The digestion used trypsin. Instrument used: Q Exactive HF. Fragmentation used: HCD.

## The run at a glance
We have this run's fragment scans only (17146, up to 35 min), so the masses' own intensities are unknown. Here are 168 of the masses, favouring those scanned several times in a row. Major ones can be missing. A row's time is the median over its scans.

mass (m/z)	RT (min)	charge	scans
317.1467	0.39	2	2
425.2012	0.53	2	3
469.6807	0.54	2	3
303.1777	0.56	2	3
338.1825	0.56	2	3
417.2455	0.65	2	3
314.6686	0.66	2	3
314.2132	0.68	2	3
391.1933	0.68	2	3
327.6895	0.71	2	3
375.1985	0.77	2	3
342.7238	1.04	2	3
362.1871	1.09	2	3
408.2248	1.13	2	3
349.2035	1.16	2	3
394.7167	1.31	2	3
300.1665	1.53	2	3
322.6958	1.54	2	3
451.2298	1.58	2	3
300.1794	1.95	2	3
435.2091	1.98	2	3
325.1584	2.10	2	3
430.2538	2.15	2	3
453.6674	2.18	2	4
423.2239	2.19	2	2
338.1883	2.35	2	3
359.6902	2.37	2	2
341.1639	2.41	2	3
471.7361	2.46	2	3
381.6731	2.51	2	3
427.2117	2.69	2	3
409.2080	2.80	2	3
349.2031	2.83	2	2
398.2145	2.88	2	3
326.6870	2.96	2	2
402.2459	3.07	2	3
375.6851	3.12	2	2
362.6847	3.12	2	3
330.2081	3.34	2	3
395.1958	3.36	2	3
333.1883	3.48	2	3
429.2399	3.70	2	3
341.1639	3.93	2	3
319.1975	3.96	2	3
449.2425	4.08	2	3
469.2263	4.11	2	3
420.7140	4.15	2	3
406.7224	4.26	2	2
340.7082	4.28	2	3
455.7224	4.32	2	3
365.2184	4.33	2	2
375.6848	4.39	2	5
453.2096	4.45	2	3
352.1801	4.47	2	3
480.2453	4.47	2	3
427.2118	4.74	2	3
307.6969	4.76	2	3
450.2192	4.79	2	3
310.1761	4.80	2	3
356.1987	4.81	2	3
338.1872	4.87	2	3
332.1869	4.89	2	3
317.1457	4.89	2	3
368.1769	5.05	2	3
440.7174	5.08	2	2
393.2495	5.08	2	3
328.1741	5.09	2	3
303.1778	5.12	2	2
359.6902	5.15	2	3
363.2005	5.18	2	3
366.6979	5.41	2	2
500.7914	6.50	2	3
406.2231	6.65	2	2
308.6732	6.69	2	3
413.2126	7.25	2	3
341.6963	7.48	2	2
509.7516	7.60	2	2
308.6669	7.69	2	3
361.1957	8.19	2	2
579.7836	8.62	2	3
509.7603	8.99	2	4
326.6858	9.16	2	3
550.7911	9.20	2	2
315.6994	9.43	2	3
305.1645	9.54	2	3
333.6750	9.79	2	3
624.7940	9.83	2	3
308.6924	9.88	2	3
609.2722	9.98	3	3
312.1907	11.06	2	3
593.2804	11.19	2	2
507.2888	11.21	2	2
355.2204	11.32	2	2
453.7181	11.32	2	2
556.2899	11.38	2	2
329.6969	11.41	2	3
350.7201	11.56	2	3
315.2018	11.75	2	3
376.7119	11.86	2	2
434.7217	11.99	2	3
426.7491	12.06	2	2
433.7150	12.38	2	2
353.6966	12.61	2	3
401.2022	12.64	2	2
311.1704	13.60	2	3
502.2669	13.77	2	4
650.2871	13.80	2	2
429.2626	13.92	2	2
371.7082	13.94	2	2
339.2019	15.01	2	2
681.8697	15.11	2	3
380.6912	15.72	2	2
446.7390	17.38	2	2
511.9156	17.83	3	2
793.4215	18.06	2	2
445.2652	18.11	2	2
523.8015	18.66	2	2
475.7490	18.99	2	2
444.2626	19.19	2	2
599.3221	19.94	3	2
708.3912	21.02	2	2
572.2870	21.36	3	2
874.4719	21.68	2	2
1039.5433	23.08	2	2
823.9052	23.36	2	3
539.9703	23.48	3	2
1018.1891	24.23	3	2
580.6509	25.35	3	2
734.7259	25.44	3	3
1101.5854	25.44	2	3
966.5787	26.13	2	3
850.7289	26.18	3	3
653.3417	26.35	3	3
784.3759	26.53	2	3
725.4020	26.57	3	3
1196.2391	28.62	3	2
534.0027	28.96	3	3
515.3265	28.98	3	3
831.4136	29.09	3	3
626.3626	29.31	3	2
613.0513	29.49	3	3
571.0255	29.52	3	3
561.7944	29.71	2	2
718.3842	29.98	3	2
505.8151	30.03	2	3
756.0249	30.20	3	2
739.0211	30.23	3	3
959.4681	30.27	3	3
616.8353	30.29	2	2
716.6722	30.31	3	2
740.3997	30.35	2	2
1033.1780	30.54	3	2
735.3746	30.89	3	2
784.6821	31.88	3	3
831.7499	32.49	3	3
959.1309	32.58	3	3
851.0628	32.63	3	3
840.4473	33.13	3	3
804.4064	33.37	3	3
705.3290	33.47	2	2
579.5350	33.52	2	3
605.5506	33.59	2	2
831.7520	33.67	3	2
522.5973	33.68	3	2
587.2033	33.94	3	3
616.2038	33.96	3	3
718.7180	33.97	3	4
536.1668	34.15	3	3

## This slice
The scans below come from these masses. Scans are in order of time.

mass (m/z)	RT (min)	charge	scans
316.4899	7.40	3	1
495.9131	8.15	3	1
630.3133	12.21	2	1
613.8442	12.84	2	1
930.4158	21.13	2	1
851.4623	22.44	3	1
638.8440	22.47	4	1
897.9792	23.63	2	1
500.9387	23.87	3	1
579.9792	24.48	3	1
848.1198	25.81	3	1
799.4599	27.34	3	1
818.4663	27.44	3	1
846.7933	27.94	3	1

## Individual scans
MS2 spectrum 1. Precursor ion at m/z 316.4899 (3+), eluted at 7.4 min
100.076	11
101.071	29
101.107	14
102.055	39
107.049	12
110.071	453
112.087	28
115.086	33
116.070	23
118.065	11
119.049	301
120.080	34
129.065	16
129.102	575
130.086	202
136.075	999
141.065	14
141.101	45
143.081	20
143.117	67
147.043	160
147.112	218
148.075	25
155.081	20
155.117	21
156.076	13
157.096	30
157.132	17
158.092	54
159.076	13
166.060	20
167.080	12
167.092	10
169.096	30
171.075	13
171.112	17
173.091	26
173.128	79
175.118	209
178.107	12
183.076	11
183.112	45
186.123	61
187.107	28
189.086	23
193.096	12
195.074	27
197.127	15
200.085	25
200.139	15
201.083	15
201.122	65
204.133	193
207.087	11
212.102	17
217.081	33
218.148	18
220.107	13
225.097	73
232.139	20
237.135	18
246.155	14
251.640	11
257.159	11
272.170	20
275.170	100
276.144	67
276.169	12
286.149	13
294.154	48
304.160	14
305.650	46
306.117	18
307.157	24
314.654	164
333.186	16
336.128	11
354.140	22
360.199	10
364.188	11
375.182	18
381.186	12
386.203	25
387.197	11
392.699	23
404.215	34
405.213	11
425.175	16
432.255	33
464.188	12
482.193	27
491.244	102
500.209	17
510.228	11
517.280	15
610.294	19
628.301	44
Fragment matches: 101.071 is int(AG-CO), 101.107 is immonium K, 102.055 is immonium E, 110.071 is immonium H, 129.065 is int(AG), 129.102 is y1-H2O, 130.086 is y1-NH3, 136.075 is immonium Y, 147.112 is y1, 157.096 is int(GV), 186.123 is y2-H2O, 187.107 is y2-NH3, 189.086 is int(SE-CO), 193.096 is a2, 204.133 is y2, 207.087 is int(HS-H2O), 217.081 is int(SE), 220.107 is b4-H2O 2+, 225.097 is int(HS), 237.135 is int(VH), 257.159 is y3-H2O, 275.170 is y3, 294.154 is int(GVH), 305.650 is y6-H2O 2+, 314.654 is y6 2+, 336.128 is int(HSE-H2O), 354.140 is int(HSE), 364.188 is y7 2+, 381.186 is int(GVHS), 386.203 is y4-H2O, 392.699 is y8 2+, 404.215 is y4, 425.175 is int(HSEA), 491.244 is y5, 610.294 is y6-H2O, 628.301 is y6
Suggested sequence: YGVHSEAGK (0.99)

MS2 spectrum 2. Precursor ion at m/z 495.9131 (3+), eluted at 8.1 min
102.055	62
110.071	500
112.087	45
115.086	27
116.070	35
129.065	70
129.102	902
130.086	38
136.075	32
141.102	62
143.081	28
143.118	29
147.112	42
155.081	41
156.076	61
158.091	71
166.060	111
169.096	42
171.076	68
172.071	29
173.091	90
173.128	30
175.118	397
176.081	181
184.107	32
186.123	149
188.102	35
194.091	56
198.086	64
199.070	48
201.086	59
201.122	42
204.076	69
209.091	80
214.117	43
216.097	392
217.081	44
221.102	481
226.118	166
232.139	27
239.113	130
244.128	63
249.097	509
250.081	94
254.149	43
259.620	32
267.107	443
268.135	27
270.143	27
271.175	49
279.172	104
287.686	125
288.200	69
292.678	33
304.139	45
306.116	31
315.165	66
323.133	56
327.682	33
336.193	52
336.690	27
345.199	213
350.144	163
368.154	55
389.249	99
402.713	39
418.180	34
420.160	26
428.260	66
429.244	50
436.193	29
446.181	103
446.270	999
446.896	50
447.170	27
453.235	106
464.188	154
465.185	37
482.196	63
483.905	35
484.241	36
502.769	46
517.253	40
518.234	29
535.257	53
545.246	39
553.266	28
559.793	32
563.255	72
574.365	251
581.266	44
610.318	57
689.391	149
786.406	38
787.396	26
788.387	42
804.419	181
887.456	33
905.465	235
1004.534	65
Fragment matches: 102.055 is a1, 110.071 is immonium H, 112.087 is immonium R-NH3, 158.091 is y1-NH3, 173.128 is int(VT-CO), 175.118 is y1, 186.123 is y3-H2O 2+, 188.102 is int(TN-CO), 198.086 is int(TN-H2O), 199.070 is int(TD-H2O), 201.122 is int(VT), 214.117 is int(NV), 216.097 is int(TN), 217.081 is int(TD), 239.113 is a2, 244.128 is int(DK), 249.097 is b2-H2O, 267.107 is b2, 271.175 is y2-NH3, 279.172 is y5-NH3 2+, 287.686 is y5 2+, 288.200 is y2, 315.165 is int(TNV), 336.193 is y6-H2O 2+, 336.690 is y6-NH3 2+, 345.199 is y6 2+, 350.144 is b3-H2O, 368.154 is b3, 389.249 is y3, 402.713 is y7 2+, 428.260 is y4-H2O, 429.244 is y4-NH3, 446.270 is y4, 453.235 is y8 2+, 464.188 is b4-H2O, 482.196 is b4, 502.769 is y9 2+, 559.793 is y10 2+, 563.255 is b5-H2O, 574.365 is y5, 581.266 is b5, 610.318 is y11 2+, 689.391 is y6, 786.406 is y7-H2O, 787.396 is y7-NH3, 804.419 is y7, 887.456 is y8-H2O, 905.465 is y8, 1004.534 is y9
Suggested sequence: EHTNVTDDKGTLR (0.99)

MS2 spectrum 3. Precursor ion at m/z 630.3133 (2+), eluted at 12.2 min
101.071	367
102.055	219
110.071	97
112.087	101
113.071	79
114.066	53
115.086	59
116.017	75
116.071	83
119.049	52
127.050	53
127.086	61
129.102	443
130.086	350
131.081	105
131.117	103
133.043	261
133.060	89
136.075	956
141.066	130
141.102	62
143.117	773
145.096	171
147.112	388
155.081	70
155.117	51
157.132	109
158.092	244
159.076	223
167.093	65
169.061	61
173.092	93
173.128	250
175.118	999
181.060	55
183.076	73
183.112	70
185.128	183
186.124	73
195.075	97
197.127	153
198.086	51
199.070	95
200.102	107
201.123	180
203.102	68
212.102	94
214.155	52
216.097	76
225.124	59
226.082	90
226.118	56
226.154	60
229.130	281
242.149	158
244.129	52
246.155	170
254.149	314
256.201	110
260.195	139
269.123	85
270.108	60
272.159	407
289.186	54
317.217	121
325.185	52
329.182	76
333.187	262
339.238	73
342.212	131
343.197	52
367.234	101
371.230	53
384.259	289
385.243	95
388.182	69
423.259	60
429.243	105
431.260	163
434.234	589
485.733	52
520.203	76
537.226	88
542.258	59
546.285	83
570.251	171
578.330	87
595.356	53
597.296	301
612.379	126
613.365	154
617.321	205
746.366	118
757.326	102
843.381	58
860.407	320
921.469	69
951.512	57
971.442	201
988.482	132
Fragment matches: 101.071 is immonium Q, 102.055 is immonium E, 129.102 is y1-H2O, 130.086 is y1-NH3, 131.081 is a2, 141.066 is b2-H2O, 147.112 is y1, 159.076 is b2, 254.149 is b3-H2O, 260.195 is y2, 272.159 is b3, 317.217 is y3, 329.182 is int(SIQ), 431.260 is y4, 485.733 is y9-H2O 2+, 546.285 is y5, 617.321 is y6, 746.366 is y7, 843.381 is y8-NH3, 860.407 is y8, 971.442 is y9-NH3
Suggested sequence: ASIQNEADNGLK (0.99)

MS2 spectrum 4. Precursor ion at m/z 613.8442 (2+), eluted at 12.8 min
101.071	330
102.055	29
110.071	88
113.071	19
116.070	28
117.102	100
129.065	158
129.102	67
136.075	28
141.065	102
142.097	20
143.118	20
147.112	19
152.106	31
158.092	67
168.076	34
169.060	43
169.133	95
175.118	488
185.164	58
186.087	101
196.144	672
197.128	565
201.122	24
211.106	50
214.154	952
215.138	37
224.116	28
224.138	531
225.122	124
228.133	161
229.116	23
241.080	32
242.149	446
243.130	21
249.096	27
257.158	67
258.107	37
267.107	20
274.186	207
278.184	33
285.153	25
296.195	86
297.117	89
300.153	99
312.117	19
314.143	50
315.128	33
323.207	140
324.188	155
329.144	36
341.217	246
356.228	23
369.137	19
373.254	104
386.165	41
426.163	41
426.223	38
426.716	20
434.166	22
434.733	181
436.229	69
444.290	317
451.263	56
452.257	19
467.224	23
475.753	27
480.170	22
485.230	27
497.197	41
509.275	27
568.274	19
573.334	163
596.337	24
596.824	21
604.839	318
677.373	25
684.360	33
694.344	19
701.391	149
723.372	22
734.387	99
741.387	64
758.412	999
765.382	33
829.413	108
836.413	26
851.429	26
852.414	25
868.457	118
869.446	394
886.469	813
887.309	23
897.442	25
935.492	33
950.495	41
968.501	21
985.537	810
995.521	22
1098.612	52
Fragment matches: 101.071 is a1, 102.055 is immonium E, 158.092 is y1-NH3, 175.118 is y1, 186.087 is int(QG), 214.154 is a2, 224.138 is b2-H2O, 225.122 is b2-NH3, 228.133 is int(VQ), 242.149 is b2, 257.158 is y2-NH3, 258.107 is int(QE), 274.186 is y2, 285.153 is int(VQG), 297.117 is int(GQE-H2O), 300.153 is int(EAV), 314.143 is int(QGQ), 315.128 is int(GQE), 323.207 is b3-H2O, 324.188 is b3-NH3, 329.144 is int(QEA), 341.217 is b3, 356.228 is y3-NH3, 373.254 is y3, 386.165 is int(GQEA), 434.733 is y8-H2O 2+, 444.290 is y4, 451.263 is b4-H2O, 509.275 is b5-NH3, 573.334 is y5, 604.839 is precursor-H2O 2+, 684.360 is y6-NH3, 701.391 is y6, 741.387 is y7-NH3, 758.412 is y7, 765.382 is b7-H2O, 868.457 is y8-H2O, 869.446 is y8-NH3, 886.469 is y8, 935.492 is b9-H2O, 985.537 is y9, 1098.612 is y10
Suggested sequence: QLVQGQEAVVR (0.99)

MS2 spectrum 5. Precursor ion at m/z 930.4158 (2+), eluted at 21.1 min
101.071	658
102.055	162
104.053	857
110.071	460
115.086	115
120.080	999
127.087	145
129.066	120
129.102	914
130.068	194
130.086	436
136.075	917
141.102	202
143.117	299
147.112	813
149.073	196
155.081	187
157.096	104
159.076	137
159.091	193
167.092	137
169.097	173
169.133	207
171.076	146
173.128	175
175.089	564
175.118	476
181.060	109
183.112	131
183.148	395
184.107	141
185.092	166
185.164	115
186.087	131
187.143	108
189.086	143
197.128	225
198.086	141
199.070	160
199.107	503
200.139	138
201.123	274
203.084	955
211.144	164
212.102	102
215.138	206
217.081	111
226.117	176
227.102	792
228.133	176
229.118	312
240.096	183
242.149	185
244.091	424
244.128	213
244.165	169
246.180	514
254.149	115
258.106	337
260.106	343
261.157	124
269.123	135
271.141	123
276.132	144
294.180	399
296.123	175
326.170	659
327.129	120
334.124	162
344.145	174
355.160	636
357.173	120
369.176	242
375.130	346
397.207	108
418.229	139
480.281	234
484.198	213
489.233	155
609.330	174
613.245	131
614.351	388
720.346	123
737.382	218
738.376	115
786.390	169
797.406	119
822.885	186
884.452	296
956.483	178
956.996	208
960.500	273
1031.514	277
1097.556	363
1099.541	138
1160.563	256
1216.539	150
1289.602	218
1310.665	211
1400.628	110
Fragment matches: 101.071 is immonium Q, 102.055 is a1, 120.080 is immonium F, 129.102 is y1-H2O, 130.086 is y1-NH3, 147.112 is y1, 189.086 is a2, 199.070 is b2-H2O, 217.081 is b2, 294.180 is y2, 296.123 is b3-H2O, 480.281 is y4, 609.330 is y5, 720.346 is y6-NH3, 737.382 is y6, 884.452 is y7, 1031.514 is y8, 1160.563 is y9, 1289.602 is y10, 1400.628 is y11-NH3
Suggested sequence: ESPEQEEFFQESVFK (0.99)

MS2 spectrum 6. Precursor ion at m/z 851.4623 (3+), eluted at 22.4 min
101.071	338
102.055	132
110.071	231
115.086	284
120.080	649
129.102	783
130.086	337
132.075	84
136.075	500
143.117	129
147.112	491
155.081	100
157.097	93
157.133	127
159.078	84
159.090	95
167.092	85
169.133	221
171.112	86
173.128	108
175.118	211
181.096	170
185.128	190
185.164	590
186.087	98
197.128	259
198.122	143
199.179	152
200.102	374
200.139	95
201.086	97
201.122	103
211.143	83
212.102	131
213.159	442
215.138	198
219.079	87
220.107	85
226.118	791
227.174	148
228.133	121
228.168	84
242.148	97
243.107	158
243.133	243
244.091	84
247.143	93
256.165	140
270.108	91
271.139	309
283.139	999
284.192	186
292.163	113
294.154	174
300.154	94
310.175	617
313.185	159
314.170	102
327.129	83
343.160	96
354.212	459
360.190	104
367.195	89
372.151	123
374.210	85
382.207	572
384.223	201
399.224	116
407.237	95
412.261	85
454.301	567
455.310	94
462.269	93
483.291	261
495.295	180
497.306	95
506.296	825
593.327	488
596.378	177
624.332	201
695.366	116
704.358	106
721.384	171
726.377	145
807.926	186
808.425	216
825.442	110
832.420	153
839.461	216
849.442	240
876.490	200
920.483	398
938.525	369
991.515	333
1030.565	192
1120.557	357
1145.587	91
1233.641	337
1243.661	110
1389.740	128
Fragment matches: 101.071 is immonium Q, 102.055 is immonium E, 129.102 is y1-H2O, 130.086 is y1-NH3, 136.075 is immonium Y, 147.112 is y1, 185.164 is a2, 213.159 is b2, 244.091 is int(ADG), 256.165 is int(ALA), 271.139 is int(AQA), 283.139 is int(PQG), 284.192 is b3, 292.163 is y2-H2O, 300.154 is int(LAD), 310.175 is y2, 313.185 is int(IAQ), 314.170 is int(IEA), 343.160 is int(ADGV), 360.190 is int(PVY), 382.207 is int(GVPQ), 384.223 is int(IAQA), 399.224 is int(GVIE), 483.291 is b5, 506.296 is y4, 593.327 is y5, 596.378 is b6, 624.332 is int(PQGVIE), 695.366 is y13 2+, 704.358 is y6-NH3, 721.384 is y6, 807.926 is y15 2+, 808.425 is y15 2+ iso1, 832.420 is y7-NH3, 839.461 is b9, 849.442 is y7, 920.483 is y8, 938.525 is b10, 991.515 is y9, 1120.557 is y10, 1233.641 is y11, 1389.740 is y13
Suggested sequence: VIAQALADGVPQGVIEAAQQSPVYK (0.99)

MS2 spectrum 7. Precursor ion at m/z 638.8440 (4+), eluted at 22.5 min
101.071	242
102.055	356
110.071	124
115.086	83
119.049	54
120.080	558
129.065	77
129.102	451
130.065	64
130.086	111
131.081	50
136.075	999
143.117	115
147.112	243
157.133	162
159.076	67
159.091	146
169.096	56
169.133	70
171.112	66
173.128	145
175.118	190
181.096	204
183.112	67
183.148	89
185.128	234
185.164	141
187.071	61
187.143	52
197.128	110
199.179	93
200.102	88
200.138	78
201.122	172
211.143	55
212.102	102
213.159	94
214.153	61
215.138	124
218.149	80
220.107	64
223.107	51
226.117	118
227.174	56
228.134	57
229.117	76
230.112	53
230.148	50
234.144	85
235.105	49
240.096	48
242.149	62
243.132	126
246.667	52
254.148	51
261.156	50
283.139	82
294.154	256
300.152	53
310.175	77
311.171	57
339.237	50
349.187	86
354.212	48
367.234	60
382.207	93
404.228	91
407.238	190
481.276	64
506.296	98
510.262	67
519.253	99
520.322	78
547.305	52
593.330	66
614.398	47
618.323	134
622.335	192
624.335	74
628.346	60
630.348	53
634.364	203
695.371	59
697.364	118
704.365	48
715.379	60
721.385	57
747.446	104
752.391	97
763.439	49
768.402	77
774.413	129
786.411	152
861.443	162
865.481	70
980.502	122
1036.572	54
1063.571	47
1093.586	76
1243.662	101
Same neutral mass as scan 6, at another charge and at about the same time. The peaks in common include that scan's b2, y1, y2, y4, y5, y6 and y13 2+.
Fragment matches: 101.071 is immonium Q, 102.055 is immonium E, 129.102 is y1-H2O, 130.086 is y1-NH3, 136.075 is immonium Y, 147.112 is y1, 185.164 is a2, 213.159 is b2, 310.175 is y2, 506.296 is y4, 593.330 is y5, 695.371 is y13 2+, 704.365 is y6-NH3, 721.385 is y6
Suggested sequence: VIAQALADGVPQGVIEAAQQSPVYK (0.90)

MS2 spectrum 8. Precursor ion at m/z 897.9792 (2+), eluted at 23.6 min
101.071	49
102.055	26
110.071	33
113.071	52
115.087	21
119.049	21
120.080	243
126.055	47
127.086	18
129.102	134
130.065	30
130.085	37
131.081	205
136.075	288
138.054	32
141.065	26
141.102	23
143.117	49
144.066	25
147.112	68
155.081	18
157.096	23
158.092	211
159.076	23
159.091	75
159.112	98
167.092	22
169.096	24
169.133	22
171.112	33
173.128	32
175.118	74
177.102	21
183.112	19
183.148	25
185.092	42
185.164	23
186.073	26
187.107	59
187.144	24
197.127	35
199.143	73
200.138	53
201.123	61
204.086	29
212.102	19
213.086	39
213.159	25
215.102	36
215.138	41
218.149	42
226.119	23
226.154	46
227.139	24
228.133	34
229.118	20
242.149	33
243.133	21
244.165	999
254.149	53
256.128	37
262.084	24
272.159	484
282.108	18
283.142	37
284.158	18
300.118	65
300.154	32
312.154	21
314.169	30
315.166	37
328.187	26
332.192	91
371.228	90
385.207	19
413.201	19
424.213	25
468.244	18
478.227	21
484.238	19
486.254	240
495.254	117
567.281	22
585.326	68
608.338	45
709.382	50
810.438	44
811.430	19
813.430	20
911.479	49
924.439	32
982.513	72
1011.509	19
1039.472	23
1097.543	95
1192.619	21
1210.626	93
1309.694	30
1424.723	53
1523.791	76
Fragment matches: 129.102 is y1-H2O, 130.085 is y1-NH3, 131.081 is a1, 136.075 is immonium Y, 147.112 is y1, 159.076 is b1, 185.164 is int(IV-CO), 187.107 is int(VD-CO), 187.144 is int(TL-CO), 197.127 is int(TL-H2O), 200.138 is y2-H2O, 201.123 is y2-NH3, 213.159 is int(IV), 215.102 is int(VD), 215.138 is int(TL), 218.149 is y2, 229.118 is int(LD), 244.165 is a2, 254.149 is b2-H2O, 272.159 is b2, 300.154 is int(LDA), 314.169 is int(VDV), 315.166 is y3-NH3, 328.187 is int(IVD), 332.192 is y3, 371.228 is b3, 468.244 is b4-H2O, 478.227 is y4-NH3, 486.254 is b4, 495.254 is y4, 585.326 is b5, 608.338 is y5, 709.382 is y6, 810.438 is y7, 813.430 is b7, 911.479 is y8, 982.513 is y9, 1097.543 is y10, 1192.619 is y11-H2O, 1210.626 is y11, 1309.694 is y12, 1424.723 is y13, 1523.791 is y14
Suggested sequence: (cam)-TIVDVLDATTTLYNAK (0.85) or another sequence or form (0.15)

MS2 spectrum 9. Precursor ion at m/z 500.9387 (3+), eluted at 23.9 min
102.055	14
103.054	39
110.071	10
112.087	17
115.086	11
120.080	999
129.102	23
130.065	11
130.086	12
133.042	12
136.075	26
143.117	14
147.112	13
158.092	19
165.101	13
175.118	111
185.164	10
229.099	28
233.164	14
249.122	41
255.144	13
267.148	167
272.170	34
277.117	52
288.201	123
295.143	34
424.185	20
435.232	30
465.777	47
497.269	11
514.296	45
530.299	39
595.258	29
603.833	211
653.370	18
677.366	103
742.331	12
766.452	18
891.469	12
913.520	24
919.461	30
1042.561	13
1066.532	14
Fragment matches: 102.055 is immonium E, 112.087 is immonium R-NH3, 120.080 is immonium F, 158.092 is y1-NH3, 175.118 is y1, 249.122 is int(FE-CO), 267.148 is a2, 277.117 is int(FE), 288.201 is y2, 295.143 is b2, 424.185 is int(FFE), 465.777 is y7 2+, 497.269 is y4-NH3, 514.296 is y4, 530.299 is y8 2+, 603.833 is y9 2+, 653.370 is y5-NH3, 677.366 is y10 2+, 766.452 is y6-NH3, 913.520 is y7-NH3, 1042.561 is y8-NH3
Suggested sequence: FFFEFIRPEIR (0.50) or FFFEFIRPELR (0.50)
The I/L forms fit the peaks equally well.

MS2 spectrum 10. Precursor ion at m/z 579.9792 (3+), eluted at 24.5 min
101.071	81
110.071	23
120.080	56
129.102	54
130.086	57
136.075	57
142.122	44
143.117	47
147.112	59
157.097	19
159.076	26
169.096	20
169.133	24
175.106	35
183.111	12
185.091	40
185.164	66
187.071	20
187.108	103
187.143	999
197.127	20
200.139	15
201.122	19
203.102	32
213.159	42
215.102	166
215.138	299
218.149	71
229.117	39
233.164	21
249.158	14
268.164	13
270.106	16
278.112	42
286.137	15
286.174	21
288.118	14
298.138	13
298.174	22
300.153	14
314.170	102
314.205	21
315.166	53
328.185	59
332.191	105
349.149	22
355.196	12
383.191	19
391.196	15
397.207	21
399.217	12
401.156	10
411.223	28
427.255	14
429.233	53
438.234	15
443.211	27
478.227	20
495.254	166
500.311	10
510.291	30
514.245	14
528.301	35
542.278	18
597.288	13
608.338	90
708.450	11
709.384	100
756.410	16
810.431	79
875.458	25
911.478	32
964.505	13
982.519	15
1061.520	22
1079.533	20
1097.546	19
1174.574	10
Against scan 8, the neutral mass is about 57.03 Da lighter. Recurring here: that scan's y3, y4, y5, y6, y7, y8, y9 and y10. Shifted by that mass: that scan's b2 to 215.138, b3 to 314.205, b4 to 429.233, b5 to 528.301, b7 to 756.410.
Fragment matches: 129.102 is y1-H2O, 130.086 is y1-NH3, 136.075 is immonium Y, 147.112 is y1, 159.076 is int(DA-CO), 175.106 is int(TT-CO), 185.091 is int(TT-H2O), 185.164 is int(IV-CO), 187.071 is int(DA), 187.108 is int(VD-CO), 187.143 is a2, 197.127 is b2-H2O, 200.139 is y2-H2O, 201.122 is y2-NH3, 203.102 is int(TT), 213.159 is int(IV), 215.102 is int(VD), 215.138 is b2, 218.149 is y2, 229.117 is int(LD), 270.106 is int(DAT-H2O), 278.112 is int(YN), 288.118 is int(DAT), 300.153 is int(LDA), 314.170 is int(VDV), 314.205 is b3, 315.166 is y3-NH3, 328.185 is int(IVD), 332.191 is y3, 349.149 is int(YNA), 355.196 is y6 2+, 391.196 is int(LYN), 397.207 is y7-NH3 2+, 411.223 is b4-H2O, 427.255 is int(IVDV), 429.233 is b4, 443.211 is int(DVLD), 478.227 is y4-NH3, 495.254 is y4, 510.291 is b5-H2O, 528.301 is b5, 608.338 is y5, 709.384 is y6, 756.410 is b7, 810.431 is y7, 911.478 is y8, 964.505 is y9-H2O, 982.519 is y9, 1079.533 is y10-H2O, 1097.546 is y10
Suggested sequence: TIVDVLDATTTLYNAK (0.99)

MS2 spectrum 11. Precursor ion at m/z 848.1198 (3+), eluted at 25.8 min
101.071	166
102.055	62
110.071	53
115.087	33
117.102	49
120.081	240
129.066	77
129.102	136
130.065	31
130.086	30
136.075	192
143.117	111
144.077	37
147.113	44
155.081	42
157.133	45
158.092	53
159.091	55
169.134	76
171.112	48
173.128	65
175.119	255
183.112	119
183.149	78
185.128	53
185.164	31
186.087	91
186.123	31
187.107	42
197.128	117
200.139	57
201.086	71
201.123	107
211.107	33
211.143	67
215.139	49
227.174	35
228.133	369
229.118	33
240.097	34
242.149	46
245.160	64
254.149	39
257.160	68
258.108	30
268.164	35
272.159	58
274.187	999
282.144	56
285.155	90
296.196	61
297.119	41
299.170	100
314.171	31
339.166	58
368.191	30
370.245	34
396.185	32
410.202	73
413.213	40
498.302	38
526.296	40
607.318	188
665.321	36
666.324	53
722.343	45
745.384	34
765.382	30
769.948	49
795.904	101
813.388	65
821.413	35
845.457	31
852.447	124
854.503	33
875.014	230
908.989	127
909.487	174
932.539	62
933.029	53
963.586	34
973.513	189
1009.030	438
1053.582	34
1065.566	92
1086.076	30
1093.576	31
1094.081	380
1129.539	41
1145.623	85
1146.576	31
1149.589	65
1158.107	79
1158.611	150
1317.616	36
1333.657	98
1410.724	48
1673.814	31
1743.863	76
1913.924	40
Fragment matches: 101.071 is a2, 102.055 is immonium E, 120.081 is immonium F, 129.066 is b2, 143.117 is int(AV-CO), 155.081 is int(PG), 157.133 is int(IA-CO), 158.092 is y1-NH3, 171.112 is int(AV), 175.119 is y1, 185.128 is int(IA), 186.087 is int(QG), 197.128 is int(IT-H2O), 200.139 is a3, 201.086 is int(AE), 215.139 is int(IT), 227.174 is int(LI), 228.133 is b3, 242.149 is int(GIA), 257.160 is y2-NH3, 268.164 is int(PGL), 274.187 is y2, 285.155 is int(VQG), 299.170 is int(AVQ), 314.171 is int(IAE), 339.166 is b4-NH3, 396.185 is b5-NH3, 413.213 is b5, 498.302 is a6, 526.296 is b6, 607.318 is y5, 722.343 is y6, 745.384 is y13 2+, 795.904 is y14 2+, 821.413 is y7, 852.447 is y15 2+, 908.989 is y16 2+, 909.487 is y16 2+ iso1, 973.513 is y17 2+, 1009.030 is y18 2+, 1053.582 is b11, 1065.566 is y19 2+, 1094.081 is y20 2+, 1149.589 is y21-NH3 2+, 1158.107 is y21 2+, 1158.611 is y21 2+ iso1, 1333.657 is y12
Suggested sequence: GAVQGIAELITRPGLMNVDFADVR (0.99)

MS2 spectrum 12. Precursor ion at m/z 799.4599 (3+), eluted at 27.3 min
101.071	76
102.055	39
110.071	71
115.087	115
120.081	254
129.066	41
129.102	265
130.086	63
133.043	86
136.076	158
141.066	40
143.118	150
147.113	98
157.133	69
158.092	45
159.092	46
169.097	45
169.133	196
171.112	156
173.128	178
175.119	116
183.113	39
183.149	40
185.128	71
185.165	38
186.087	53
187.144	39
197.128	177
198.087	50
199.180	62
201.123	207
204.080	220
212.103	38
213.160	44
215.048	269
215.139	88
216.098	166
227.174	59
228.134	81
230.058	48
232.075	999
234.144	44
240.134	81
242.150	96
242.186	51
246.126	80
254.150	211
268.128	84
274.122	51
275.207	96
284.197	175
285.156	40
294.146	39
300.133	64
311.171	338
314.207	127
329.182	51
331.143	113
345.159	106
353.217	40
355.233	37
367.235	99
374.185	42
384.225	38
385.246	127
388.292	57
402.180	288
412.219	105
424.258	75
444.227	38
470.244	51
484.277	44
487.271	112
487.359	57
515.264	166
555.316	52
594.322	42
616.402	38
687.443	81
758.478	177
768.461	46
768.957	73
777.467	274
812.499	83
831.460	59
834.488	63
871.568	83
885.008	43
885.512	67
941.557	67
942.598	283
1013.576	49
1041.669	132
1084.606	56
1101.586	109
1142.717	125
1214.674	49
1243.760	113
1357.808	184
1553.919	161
Fragment matches: 102.055 is immonium E, 129.102 is y1-H2O, 130.086 is y1-NH3, 133.043 is immonium C(cam), 147.113 is y1, 204.080 is a2, 232.075 is b2, 275.207 is y2, 284.197 is int(IGI), 311.171 is int(NPV), 329.182 is int(ITN), 331.143 is int(C(cam)IG), 345.159 is b3, 355.233 is int(VAIA), 374.185 is a4, 385.246 is int(GIIT), 388.292 is y3, 402.180 is b4, 412.219 is int(TNPV), 444.227 is int(C(cam)IGI), 487.271 is a5, 487.359 is y4, 515.264 is b5, 616.402 is y5, 687.443 is y6, 758.478 is y7, 768.461 is y15-H2O 2+, 768.957 is y15-NH3 2+, 777.467 is y15 2+, 834.488 is y16 2+, 871.568 is y8, 885.008 is y17 2+, 885.512 is y17 2+ iso1, 941.557 is y18 2+, 942.598 is y9, 1041.669 is y10, 1142.717 is y11, 1243.760 is y12, 1357.808 is y13, 1553.919 is y15
Suggested sequence: AC(cam)IGIITNPVNTTVAIAAEVLKK (0.90)

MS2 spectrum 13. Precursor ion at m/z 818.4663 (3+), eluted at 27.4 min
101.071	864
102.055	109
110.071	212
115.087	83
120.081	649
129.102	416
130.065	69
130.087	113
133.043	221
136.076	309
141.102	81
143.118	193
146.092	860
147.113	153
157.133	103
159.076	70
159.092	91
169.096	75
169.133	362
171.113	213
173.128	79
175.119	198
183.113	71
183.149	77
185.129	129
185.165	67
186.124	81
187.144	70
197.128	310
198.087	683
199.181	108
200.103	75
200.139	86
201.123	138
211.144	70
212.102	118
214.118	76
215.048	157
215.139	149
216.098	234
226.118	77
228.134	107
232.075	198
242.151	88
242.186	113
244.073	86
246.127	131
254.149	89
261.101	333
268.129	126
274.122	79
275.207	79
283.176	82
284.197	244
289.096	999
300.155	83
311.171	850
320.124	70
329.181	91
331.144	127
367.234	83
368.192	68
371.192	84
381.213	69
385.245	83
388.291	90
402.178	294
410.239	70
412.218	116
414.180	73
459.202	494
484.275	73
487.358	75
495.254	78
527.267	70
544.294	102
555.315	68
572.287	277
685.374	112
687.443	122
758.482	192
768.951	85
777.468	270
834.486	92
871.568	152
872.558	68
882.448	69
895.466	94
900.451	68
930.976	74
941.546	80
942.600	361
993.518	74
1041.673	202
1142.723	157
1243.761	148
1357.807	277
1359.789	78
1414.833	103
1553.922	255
Compared with scan 12, this peptide measures about 57.02 Da heavier. Recurring here: that scan's y10, y11, y12, y13, y15, y15 2+, y16 2+ and y18 2+. Shifted by that mass: that scan's b2 to 289.096, b3 to 402.178, b4 to 459.202, b5 to 572.287.
Fragment matches: 101.071 is a1, 102.055 is immonium E, 129.102 is y1-H2O, 130.087 is y1-NH3, 133.043 is immonium C(cam), 147.113 is y1, 261.101 is a2, 275.207 is y2, 284.197 is int(IGI), 289.096 is b2, 300.155 is int(AEV), 311.171 is int(NPV), 329.181 is int(ITN), 331.144 is int(C(cam)IG), 371.192 is int(AAEV), 385.245 is int(GIIT), 388.291 is y3, 402.178 is b3, 412.218 is int(TNPV), 459.202 is b4, 487.358 is y4, 544.294 is a5, 572.287 is b5, 685.374 is b6, 687.443 is y6, 758.482 is y7, 768.951 is y15-NH3 2+, 777.468 is y15 2+, 834.486 is y16 2+, 871.568 is y8, 882.448 is b8-H2O, 900.451 is b8, 941.546 is y18 2+, 942.600 is y9, 1041.673 is y10, 1142.723 is y11, 1243.761 is y12, 1357.807 is y13, 1553.922 is y15
Suggested sequence: (cam)-AC(cam)IGIITNPVNTTVAIAAEVLKK (0.70) or another sequence or form (0.30)

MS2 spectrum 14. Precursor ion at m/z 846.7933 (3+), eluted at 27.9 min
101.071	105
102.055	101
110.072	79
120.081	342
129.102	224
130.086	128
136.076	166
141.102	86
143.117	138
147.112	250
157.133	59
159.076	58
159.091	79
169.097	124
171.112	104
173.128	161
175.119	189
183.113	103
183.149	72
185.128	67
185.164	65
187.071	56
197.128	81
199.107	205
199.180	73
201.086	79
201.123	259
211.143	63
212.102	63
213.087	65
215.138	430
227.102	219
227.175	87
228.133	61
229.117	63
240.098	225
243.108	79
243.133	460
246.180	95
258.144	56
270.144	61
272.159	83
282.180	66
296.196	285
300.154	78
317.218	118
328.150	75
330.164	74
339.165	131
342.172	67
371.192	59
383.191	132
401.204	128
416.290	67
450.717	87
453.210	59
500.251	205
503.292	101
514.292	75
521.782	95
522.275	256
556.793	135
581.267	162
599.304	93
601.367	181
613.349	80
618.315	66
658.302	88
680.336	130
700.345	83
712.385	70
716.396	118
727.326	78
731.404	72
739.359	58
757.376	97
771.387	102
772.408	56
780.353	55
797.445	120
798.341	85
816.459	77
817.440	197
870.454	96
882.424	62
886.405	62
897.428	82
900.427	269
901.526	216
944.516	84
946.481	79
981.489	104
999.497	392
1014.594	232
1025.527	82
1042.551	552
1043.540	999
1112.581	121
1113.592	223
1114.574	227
Fragment matches: 101.071 is immonium Q, 102.055 is immonium E, 129.102 is y1-H2O, 130.086 is y1-NH3, 147.112 is y1, 215.138 is a2, 243.133 is b2, 246.180 is y2, 272.159 is int(SAI), 282.180 is int(LAP), 300.154 is int(AID), 317.218 is y3, 328.150 is int(PET), 330.164 is b3, 371.192 is int(AIDA), 383.191 is b4-H2O, 401.204 is b4, 416.290 is y4, 514.292 is b5, 521.782 is y10 2+, 601.367 is y6, 700.345 is b7, 771.387 is b8, 816.459 is y8, 882.424 is b9-H2O, 900.427 is b9, 981.489 is b10-H2O, 999.497 is b10, 1025.527 is y10-NH3, 1042.551 is y10, 1112.581 is b11, 1113.592 is y11
Suggested sequence: IESAIDAAEVILSLAPETNGQVAVK (0.99)

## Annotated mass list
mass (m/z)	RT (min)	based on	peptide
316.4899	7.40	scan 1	YGVHSEAGK
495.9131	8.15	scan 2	EHTNVTDDKGTLR
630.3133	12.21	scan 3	ASIQNEADNGLK
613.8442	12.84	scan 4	QLVQGQEAVVR
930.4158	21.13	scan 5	ESPEQEEFFQESVFK
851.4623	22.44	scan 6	VIAQALADGVPQGVIEAAQQSPVYK
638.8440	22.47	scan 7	VIAQALADGVPQGVIEAAQQSPVYK
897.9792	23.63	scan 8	(cam)-TIVDVLDATTTLYNAK
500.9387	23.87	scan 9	FFFEFIRPEIR (I or L uncertain)
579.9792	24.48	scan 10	TIVDVLDATTTLYNAK
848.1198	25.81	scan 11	GAVQGIAELITRPGLMNVDFADVR
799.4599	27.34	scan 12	AC(cam)IGIITNPVNTTVAIAAEVLKK
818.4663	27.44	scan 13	(cam)-AC(cam)IGIITNPVNTTVAIAAEVLKK (uncertain)
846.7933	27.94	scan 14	IESAIDAAEVILSLAPETNGQVAVK